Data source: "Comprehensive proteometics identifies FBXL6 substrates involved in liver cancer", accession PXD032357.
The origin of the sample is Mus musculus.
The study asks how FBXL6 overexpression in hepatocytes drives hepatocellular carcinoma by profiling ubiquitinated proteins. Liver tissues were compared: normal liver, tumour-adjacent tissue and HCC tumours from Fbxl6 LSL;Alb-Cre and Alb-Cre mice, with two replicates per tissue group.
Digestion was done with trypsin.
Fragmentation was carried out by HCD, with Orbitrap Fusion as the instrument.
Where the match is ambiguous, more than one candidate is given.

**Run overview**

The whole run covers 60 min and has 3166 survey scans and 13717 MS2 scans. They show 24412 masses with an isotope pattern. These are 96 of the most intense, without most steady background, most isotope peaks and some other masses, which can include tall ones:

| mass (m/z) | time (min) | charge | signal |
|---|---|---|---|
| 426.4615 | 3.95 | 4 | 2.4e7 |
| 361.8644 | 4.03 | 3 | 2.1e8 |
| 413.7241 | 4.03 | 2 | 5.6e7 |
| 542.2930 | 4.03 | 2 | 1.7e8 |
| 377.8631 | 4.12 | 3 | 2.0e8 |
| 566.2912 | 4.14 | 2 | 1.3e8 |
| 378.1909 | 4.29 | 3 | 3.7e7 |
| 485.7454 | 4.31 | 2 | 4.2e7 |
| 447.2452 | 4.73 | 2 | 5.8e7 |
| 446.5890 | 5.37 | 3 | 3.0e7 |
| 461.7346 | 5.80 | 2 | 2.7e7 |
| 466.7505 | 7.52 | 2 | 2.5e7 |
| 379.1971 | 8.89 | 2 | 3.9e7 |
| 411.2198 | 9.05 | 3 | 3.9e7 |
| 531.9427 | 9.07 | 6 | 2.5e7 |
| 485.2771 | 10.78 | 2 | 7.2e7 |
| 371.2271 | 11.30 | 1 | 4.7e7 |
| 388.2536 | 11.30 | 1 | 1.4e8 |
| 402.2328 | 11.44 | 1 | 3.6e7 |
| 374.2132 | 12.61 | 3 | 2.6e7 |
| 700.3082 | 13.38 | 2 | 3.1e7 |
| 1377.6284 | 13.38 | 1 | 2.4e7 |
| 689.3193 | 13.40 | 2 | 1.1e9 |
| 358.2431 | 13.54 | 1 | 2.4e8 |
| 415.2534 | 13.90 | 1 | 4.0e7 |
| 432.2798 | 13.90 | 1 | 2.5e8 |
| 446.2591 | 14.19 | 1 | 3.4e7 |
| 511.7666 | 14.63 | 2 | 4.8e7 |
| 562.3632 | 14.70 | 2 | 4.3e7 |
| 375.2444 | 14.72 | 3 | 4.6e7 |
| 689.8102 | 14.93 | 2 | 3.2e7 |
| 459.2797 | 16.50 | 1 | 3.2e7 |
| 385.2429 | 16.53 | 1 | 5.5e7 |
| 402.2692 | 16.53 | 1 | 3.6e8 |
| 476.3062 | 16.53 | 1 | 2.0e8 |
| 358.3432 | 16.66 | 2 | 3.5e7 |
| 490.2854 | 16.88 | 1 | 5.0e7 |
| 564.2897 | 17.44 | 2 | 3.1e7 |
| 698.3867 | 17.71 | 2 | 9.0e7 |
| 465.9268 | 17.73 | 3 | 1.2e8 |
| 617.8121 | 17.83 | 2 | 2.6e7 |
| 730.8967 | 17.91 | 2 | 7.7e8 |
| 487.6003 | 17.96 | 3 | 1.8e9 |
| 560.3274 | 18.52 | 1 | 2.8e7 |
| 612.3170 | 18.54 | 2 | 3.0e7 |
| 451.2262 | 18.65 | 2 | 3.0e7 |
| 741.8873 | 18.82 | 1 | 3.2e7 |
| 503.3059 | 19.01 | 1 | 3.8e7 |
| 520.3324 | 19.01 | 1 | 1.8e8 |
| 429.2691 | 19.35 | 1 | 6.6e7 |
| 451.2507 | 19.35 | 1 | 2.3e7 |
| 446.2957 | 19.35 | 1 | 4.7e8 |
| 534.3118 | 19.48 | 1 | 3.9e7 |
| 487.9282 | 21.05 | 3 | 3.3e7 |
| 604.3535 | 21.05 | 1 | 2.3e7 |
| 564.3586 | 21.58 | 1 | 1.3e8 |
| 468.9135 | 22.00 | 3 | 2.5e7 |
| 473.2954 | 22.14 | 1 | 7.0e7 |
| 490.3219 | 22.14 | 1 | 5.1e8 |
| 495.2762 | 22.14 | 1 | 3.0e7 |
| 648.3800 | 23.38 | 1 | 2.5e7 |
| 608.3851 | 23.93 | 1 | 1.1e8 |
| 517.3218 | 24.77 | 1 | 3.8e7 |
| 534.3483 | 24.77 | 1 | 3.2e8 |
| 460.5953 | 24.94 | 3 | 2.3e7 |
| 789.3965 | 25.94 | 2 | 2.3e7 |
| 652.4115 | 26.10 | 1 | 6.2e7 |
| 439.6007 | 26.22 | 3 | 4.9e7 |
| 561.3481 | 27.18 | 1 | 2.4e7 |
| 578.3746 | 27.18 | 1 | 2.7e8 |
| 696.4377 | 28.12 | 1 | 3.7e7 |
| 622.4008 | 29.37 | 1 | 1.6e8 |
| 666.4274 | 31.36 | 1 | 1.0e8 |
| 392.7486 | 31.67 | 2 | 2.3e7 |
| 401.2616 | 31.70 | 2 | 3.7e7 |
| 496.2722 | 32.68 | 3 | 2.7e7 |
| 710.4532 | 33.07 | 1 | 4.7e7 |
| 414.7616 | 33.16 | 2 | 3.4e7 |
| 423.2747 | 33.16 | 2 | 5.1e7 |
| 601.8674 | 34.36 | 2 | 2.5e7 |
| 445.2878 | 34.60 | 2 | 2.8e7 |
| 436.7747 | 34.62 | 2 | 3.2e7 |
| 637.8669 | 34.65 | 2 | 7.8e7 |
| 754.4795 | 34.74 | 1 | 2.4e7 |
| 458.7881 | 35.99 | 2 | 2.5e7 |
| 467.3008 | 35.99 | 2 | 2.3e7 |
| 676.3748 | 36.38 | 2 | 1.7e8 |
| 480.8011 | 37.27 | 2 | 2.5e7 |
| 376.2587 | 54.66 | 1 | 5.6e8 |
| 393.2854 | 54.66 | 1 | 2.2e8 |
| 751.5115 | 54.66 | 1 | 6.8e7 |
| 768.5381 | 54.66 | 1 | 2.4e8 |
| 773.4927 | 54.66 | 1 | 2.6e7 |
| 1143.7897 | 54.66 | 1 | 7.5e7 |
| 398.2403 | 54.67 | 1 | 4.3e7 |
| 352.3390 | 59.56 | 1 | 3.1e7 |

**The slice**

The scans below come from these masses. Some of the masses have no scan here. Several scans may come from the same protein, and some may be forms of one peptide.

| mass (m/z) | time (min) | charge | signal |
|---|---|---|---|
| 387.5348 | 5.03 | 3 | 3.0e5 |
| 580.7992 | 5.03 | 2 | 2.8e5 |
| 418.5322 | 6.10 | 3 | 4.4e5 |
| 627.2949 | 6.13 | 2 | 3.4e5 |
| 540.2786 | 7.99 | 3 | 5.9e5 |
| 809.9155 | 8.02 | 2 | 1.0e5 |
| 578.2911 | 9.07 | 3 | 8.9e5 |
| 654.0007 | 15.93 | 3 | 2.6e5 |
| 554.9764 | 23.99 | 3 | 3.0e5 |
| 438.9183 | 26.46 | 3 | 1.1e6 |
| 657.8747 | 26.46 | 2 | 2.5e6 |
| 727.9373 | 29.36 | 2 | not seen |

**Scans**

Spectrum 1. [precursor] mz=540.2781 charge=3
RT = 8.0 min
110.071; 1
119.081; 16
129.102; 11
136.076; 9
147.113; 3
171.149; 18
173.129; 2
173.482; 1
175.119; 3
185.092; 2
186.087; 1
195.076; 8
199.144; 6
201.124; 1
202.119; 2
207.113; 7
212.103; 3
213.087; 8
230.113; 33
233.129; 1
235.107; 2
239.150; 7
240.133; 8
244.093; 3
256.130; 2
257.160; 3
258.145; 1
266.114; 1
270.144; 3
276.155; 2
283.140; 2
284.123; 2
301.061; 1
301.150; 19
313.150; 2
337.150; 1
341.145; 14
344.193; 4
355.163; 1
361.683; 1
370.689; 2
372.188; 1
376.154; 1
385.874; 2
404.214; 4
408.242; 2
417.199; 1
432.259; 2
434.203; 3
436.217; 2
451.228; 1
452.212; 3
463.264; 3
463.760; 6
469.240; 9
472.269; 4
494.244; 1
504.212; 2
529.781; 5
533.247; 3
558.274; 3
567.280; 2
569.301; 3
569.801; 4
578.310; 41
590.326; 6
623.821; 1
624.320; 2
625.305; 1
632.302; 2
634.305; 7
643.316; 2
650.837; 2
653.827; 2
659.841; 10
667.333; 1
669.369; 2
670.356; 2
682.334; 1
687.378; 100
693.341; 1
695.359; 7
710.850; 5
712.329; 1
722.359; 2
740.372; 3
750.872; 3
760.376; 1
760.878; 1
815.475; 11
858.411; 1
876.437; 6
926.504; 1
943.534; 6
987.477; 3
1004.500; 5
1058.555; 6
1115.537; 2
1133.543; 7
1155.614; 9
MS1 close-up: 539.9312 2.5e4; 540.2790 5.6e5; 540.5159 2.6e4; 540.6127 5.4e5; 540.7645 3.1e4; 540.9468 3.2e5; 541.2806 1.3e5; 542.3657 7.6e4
Explained peaks: 175.119 is y1 +R, 432.259 is y4 +SGL, 590.326 is y6 +GT, 687.378 is y7 +P, 344.193 is y7++, 815.475 is y8 +K, 408.242 is y8++, 943.534 is y9 +Q, 472.269 is y9++, 1058.555 is y10 +D, 529.781 is y10++, 1155.614 is y11 +P, 578.310 is y11++, 659.841 is y12++ +Y, 695.359 is y13++ +A, 230.113 is b2 +TQ, 301.150 is b3 +A, 669.369 is y7-H2O, 670.356 is y7-NH3, 926.504 is y9-NH3, 463.264 is y9-H2O++, 463.760 is y9-NH3++, 569.301 is y11-H2O++, 569.801 is y11-NH3++, 650.837 is y12-H2O++, 750.872 is y14-NH3++, 212.103 is b2-H2O, 213.087 is b2-NH3, 283.140 is b3-H2O, 284.123 is b3-NH3, 202.119 is a2, 207.113 is internal-AY-CO, 235.107 is internal-AY, 240.133 is internal-SGL-H2O, 244.093 is internal-DQ, 256.130 is internal-PGT, 257.160 is internal-QK, 258.145 is internal-SGL, 341.145 is internal-PDQ, 372.188 is internal-DQK, 469.240 is internal-PDQK, 504.212 is internal-YPDQ, 136.076 is imm Y
What it could be:
* TQAYPDQKPGTSGLR, 99%
From: Phosphoglucomutase-1 (Pgm1, Q9D0F9)

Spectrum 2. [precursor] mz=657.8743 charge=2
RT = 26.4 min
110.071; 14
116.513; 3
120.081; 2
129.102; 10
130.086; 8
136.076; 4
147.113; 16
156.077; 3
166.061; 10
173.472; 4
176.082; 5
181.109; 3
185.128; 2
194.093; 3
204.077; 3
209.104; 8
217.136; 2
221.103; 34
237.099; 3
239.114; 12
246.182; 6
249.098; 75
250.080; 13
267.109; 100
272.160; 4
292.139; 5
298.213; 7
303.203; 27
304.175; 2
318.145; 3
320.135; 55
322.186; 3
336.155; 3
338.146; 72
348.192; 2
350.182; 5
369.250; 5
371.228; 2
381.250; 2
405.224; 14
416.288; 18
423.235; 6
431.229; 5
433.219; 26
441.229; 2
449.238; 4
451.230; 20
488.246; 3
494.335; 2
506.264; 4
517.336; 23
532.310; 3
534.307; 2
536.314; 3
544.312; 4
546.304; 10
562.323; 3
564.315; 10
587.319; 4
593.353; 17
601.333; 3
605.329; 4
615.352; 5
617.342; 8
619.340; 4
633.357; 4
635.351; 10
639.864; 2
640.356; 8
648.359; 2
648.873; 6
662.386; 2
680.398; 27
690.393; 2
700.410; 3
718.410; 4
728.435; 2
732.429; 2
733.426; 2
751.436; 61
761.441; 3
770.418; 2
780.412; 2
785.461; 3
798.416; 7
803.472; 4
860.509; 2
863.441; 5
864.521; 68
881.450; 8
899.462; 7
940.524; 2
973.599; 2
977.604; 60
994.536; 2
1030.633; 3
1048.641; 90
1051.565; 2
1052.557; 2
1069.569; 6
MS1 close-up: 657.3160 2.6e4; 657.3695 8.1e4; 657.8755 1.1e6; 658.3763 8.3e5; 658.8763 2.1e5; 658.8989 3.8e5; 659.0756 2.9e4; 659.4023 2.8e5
Explained peaks: 147.113 is y1 +K, 246.182 is y2 +V, 303.203 is y3 +G, 416.288 is y4 +L, 517.336 is y5 +T, 680.398 is y6 +Y, 751.436 is y7 +A, 864.521 is y8 +L, 977.604 is y9 +L, 1048.641 is y10 +A, 593.353 is y11++ +H, 267.109 is b2 +EH, 338.146 is b3 +A, 451.230 is b4 +L, 564.315 is b5 +L, 635.351 is b6 +A, 798.416 is b7 +Y, 899.462 is b8 +T, 1069.569 is b10 +LG, 129.102 is y1-H2O, 130.086 is y1-NH3, 662.386 is y6-H2O, 733.426 is y7-H2O, 1030.633 is y10-H2O, 249.098 is b2-H2O, 320.135 is b3-H2O, 433.219 is b4-H2O, 546.304 is b5-H2O, 617.342 is b6-H2O, 780.412 is b7-H2O, 881.450 is b8-H2O, 441.229 is b8-H2O++, 994.536 is b9-H2O, 1051.565 is b10-H2O, 239.114 is a2, 423.235 is a4, 770.418 is a7, 648.873 is p-H2O++, 181.109 is internal-HA-CO, 185.128 is internal-AL, 209.104 is internal-HA, 272.160 is internal-TLG, 298.213 is internal-ALL, 318.145 is internal-AYT-H2O, 322.186 is internal-HAL, 336.155 is internal-AYT, 348.192 is internal-LAY, 369.250 is internal-ALLA, 371.228 is internal-TLGV, 449.238 is internal-LAYT, 110.071 is imm H, 136.076 is imm Y
What it could be:
* EHALLAYTLGVK, 99%
From: Elongation factor 1-alpha 1 (Eef1a1, P10126) (or a close relative)

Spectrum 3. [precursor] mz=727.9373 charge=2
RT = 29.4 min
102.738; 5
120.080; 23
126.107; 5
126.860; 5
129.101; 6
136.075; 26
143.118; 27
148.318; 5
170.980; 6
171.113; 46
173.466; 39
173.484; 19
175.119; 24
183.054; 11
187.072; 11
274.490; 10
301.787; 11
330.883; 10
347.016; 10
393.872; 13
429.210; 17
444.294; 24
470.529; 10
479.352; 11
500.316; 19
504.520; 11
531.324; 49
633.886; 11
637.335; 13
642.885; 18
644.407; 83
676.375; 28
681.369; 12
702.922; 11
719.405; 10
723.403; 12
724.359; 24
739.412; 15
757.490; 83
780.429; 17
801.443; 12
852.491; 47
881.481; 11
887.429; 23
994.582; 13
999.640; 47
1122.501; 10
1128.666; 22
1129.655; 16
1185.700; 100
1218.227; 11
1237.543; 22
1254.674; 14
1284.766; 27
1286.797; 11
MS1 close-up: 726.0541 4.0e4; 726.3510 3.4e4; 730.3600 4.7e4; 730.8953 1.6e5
Explained peaks: 175.119 is y1 +R, 444.294 is y4 +GVI, 531.324 is y5 +S, 644.407 is y6 +L, 757.490 is y7 +I, 999.640 is y8 +K(gg), 500.316 is y8++, 1128.666 is y9 +E, 1185.700 is y10 +G, 1284.766 is y11 +V, 642.885 is y11++, 171.113 is b2 +AV, 633.886 is y11-H2O++, 681.369 is b6-NH3, 143.118 is a2, 187.072 is internal-GE, 429.210 is internal-GEK(gg)
What it could be:
* AVVGEK(gg)ILSGVIR, 99%
From: Syntaxin-binding protein 2 (Stxbp2, Q64324)

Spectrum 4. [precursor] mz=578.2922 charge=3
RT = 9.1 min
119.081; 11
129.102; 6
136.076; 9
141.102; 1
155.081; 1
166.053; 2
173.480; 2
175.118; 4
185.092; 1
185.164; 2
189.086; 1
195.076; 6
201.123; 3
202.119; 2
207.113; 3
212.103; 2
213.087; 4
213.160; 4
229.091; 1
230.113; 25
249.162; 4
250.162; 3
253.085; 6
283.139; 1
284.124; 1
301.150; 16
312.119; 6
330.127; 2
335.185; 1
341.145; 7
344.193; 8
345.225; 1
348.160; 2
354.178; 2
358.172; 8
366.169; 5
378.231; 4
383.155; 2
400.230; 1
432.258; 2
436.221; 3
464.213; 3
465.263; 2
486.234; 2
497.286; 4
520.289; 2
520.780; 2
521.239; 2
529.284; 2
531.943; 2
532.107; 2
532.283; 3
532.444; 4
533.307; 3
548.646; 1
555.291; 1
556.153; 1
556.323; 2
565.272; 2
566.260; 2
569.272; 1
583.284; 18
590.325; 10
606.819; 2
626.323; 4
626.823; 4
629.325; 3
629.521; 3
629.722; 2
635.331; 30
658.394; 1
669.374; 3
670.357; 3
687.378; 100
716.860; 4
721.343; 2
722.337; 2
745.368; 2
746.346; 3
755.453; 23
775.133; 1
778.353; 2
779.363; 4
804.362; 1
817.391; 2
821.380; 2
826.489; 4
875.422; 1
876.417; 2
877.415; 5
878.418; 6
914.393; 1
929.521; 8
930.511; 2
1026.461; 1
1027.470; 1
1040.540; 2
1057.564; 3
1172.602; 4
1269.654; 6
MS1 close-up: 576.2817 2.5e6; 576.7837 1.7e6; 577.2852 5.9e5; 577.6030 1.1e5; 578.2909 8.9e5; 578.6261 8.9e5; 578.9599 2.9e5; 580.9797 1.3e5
Relative to scan 1, the neutral mass is about 114.04 Da heavier. The peaks in common include scan 1's b2, b3, y1, y4, y6, y7 and y7++. Shifted by that mass, divided by the ion's charge: that scan's y8 to 929.521, y8++ to 465.263, y9 to 1057.564, y9++ to 529.284, y10 to 1172.602.
Explained peaks: 175.118 is y1 +R, 345.225 is y3 +GL, 432.258 is y4 +S, 533.307 is y5 +T, 590.325 is y6 +G, 687.378 is y7 +P, 344.193 is y7++, 929.521 is y8 +K(gg), 465.263 is y8++, 1057.564 is y9 +Q, 529.284 is y9++, 1172.602 is y10 +D, 1269.654 is y11 +P, 635.331 is y11++, 716.860 is y12++ +Y, 230.113 is b2 +TQ, 301.150 is b3 +A, 464.213 is b4 +Y, 804.362 is b7 +PDQ, 669.374 is y7-H2O, 670.357 is y7-NH3, 335.185 is y7-H2O++, 1040.540 is y9-NH3, 520.289 is y9-H2O++, 520.780 is y9-NH3++, 626.323 is y11-H2O++, 626.823 is y11-NH3++, 212.103 is b2-H2O, 213.087 is b2-NH3, 283.139 is b3-H2O, 284.124 is b3-NH3, 202.119 is a2, 436.221 is a4, 155.081 is internal-PG, 189.086 is internal-TS, 341.145 is internal-PDQ, 486.234 is internal-DQK(gg), 583.284 is internal-PDQK(gg), 136.076 is imm Y
What it could be:
* TQAYPDQK(gg)PGTSGLR, 99%
From: Phosphoglucomutase-1 (Pgm1, Q9D0F9)

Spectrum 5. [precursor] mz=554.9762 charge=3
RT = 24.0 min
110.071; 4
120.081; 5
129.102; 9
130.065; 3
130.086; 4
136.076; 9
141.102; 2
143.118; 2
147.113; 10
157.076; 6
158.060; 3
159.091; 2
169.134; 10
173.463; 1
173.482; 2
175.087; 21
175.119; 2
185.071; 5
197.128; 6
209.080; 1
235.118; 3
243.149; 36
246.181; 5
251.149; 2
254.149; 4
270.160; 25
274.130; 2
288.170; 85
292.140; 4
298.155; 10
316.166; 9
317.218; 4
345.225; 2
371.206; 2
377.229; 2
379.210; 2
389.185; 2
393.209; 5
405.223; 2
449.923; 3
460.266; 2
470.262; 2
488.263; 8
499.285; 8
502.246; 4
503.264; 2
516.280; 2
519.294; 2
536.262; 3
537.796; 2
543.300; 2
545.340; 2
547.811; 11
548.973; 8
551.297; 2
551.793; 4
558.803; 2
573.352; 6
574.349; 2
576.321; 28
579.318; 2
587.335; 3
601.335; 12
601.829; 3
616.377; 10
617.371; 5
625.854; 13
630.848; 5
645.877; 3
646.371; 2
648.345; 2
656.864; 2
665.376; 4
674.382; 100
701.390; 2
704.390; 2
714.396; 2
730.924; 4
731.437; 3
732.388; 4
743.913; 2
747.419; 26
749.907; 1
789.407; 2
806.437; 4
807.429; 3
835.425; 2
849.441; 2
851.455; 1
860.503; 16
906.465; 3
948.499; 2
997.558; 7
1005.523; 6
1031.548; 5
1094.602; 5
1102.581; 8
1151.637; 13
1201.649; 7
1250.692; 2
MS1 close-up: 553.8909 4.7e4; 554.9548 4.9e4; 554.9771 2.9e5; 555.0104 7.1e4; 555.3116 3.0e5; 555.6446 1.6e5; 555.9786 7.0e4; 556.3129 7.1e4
Explained peaks: -
What it could be: no confident match

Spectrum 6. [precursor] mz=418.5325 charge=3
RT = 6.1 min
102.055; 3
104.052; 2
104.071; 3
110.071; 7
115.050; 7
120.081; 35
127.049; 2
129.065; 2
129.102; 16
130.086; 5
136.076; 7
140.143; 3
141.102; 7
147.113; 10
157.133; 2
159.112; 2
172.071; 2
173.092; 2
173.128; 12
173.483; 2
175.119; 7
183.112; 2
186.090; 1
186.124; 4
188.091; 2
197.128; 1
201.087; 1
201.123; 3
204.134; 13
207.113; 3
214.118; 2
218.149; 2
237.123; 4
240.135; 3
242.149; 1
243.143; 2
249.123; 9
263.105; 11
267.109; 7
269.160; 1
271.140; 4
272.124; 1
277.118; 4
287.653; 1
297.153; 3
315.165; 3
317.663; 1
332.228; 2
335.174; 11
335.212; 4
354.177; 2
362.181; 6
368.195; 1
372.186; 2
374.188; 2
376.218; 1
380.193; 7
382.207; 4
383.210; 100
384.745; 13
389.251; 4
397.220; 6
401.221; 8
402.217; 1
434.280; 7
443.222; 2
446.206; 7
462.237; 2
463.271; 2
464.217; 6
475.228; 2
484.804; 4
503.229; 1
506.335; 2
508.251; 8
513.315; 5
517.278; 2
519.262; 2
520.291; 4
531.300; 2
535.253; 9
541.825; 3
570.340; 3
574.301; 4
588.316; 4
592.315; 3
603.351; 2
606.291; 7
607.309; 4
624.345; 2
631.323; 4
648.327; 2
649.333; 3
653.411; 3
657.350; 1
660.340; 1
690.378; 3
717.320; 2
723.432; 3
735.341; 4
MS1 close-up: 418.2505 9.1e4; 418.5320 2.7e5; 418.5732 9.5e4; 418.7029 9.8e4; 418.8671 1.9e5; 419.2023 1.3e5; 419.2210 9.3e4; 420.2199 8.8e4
Explained peaks: 147.113 is y1 +K, 204.134 is y2 +G, 335.174 is y3 +M, 464.217 is y4 +E, 535.253 is y5 +A, 606.291 is y6 +A, 735.341 is y7 +E, 277.118 is b2 +FE, 129.102 is y1-H2O, 130.086 is y1-NH3, 186.124 is y2-H2O, 446.206 is y4-H2O, 717.320 is y7-H2O, 249.123 is a2, 272.124 is internal-EAA, 443.222 is internal-K(gg)EA, 102.055 is imm E, 104.052 is imm M, 120.081 is imm F
What it could be:
* FEK(gg)EAAEMGK, 99%
From: Elongation factor 1-alpha 1 (Eef1a1, P10126) (or a close relative)

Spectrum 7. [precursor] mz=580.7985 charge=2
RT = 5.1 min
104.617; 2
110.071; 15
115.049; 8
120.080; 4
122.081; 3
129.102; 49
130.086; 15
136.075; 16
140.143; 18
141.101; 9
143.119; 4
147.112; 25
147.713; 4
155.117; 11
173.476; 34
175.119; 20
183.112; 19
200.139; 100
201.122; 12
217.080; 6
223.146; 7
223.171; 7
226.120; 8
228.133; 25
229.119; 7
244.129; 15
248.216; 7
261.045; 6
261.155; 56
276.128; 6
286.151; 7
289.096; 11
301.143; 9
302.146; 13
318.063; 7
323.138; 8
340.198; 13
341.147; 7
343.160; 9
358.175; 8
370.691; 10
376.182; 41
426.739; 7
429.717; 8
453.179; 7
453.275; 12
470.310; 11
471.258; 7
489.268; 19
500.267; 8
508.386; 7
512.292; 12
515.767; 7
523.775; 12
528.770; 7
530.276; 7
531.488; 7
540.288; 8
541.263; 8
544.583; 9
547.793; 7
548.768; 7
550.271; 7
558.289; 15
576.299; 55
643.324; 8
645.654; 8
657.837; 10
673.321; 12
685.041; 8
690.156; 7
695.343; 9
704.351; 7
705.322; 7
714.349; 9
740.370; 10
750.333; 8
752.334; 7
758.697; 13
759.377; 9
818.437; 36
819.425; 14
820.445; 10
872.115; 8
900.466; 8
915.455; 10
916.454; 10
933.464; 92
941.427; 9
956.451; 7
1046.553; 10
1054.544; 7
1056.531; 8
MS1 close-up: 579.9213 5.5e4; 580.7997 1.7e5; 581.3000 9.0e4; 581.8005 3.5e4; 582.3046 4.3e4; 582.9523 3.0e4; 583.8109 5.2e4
Explained peaks: 147.112 is y1 +K, 261.155 is y2 +N, 376.182 is y3 +D, 489.268 is y4 +I, 576.299 is y5 +S, 818.437 is y6 +K(gg), 933.464 is y7 +D, 1046.553 is y8 +L, 523.775 is y8++, 228.133 is b2 +NL, 343.160 is b3 +D, 129.102 is y1-H2O, 130.086 is y1-NH3, 244.129 is y2-NH3, 358.175 is y3-H2O, 471.258 is y4-H2O, 558.289 is y5-H2O, 915.455 is y7-H2O, 200.139 is a2, 183.112 is internal-SI-H2O, 201.122 is internal-SI, 229.119 is internal-LD, 916.454 is y7-H2O isotope
What it could be:
* NLDK(gg)SIDNK, 99%
From: Polyadenylate-binding protein 1 (Pabpc1, P29341)

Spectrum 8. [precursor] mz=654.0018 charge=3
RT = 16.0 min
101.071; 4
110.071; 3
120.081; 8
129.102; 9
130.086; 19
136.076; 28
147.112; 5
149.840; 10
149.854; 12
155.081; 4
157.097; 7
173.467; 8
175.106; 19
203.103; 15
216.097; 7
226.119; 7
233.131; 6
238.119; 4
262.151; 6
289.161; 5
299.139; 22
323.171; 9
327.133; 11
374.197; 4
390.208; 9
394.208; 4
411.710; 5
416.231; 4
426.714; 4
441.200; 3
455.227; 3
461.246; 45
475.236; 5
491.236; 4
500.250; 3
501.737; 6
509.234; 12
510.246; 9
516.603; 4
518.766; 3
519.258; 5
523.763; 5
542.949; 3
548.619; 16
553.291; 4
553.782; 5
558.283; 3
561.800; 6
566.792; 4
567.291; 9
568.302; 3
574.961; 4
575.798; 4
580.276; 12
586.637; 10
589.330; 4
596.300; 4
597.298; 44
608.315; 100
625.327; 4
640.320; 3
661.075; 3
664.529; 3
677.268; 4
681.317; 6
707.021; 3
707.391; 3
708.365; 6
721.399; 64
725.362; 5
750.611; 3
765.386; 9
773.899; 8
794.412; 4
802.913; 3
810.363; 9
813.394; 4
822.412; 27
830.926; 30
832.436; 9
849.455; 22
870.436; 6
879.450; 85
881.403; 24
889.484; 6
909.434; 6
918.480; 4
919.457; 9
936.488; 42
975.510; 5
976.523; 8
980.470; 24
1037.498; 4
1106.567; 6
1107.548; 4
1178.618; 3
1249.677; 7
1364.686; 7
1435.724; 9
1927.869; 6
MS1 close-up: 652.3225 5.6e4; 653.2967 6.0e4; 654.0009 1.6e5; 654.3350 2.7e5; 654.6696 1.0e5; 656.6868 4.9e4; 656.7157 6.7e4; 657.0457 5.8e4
Explained peaks: 262.151 is y2 +SR, 390.208 is y3 +Q, 461.246 is y4 +A, 608.315 is y5 +F, 721.399 is y6 +L, 849.455 is y7 +Q, 936.488 is y8 +S, 1178.618 is y9 +K(gg), 1249.677 is y10 +A, 625.327 is y10++, 1364.686 is y11 +D, 1435.724 is y12 +A, 830.926 is y14++ +PQ, 879.450 is y15++ +P, 586.637 is y15+++, 203.103 is b2 +TT, 596.300 is b6, 832.436 is y7-NH3, 416.231 is y7-H2O++, 918.480 is y8-H2O, 919.457 is y8-NH3, 822.412 is y14-NH3++, 870.436 is y15-H2O++, 175.106 is a2, 216.097 is internal-SQ, 226.119 is internal-PQ, 323.171 is internal-PPQ, 394.208 is internal-PPQA, 509.234 is internal-PPQAD, 101.071 is imm Q, 120.081 is imm F
What it could be:
* TTPPQADAK(gg)SQLFAQSR, 99%
From: Acyl-CoA dehydrogenase family member 11 (Acad11, Q80XL6)

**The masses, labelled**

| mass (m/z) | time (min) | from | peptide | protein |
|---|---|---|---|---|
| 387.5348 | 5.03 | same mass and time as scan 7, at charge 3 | NLDK(gg)SIDNK | Pabpc1 |
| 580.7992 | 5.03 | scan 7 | NLDK(gg)SIDNK | Pabpc1 |
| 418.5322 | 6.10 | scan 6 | FEK(gg)EAAEMGK | Eef1a1 (or a close relative) |
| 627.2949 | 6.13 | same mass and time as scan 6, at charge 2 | FEK(gg)EAAEMGK | Eef1a1 (or a close relative) |
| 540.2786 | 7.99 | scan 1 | TQAYPDQKPGTSGLR | Pgm1 |
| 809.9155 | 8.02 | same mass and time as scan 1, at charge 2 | TQAYPDQKPGTSGLR | Pgm1 |
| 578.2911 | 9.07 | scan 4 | TQAYPDQK(gg)PGTSGLR | Pgm1 |
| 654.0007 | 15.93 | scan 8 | TTPPQADAK(gg)SQLFAQSR | Acad11 |
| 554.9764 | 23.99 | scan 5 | not assigned | - |
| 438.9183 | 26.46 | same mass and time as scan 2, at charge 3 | EHALLAYTLGVK | Eef1a1 (or a close relative) |
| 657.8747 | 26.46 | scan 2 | EHALLAYTLGVK | Eef1a1 (or a close relative) |
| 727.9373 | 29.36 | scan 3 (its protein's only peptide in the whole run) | AVVGEK(gg)ILSGVIR | Stxbp2 (rests on one peptide) |

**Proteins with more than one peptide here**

- Scans 2 and 6: 2 peptides of Elongation factor 1-alpha 1 (Eef1a1, P10126). These scans cover residues 42-51 and 135-146 of its 462 residues. Each could also come from a close relative.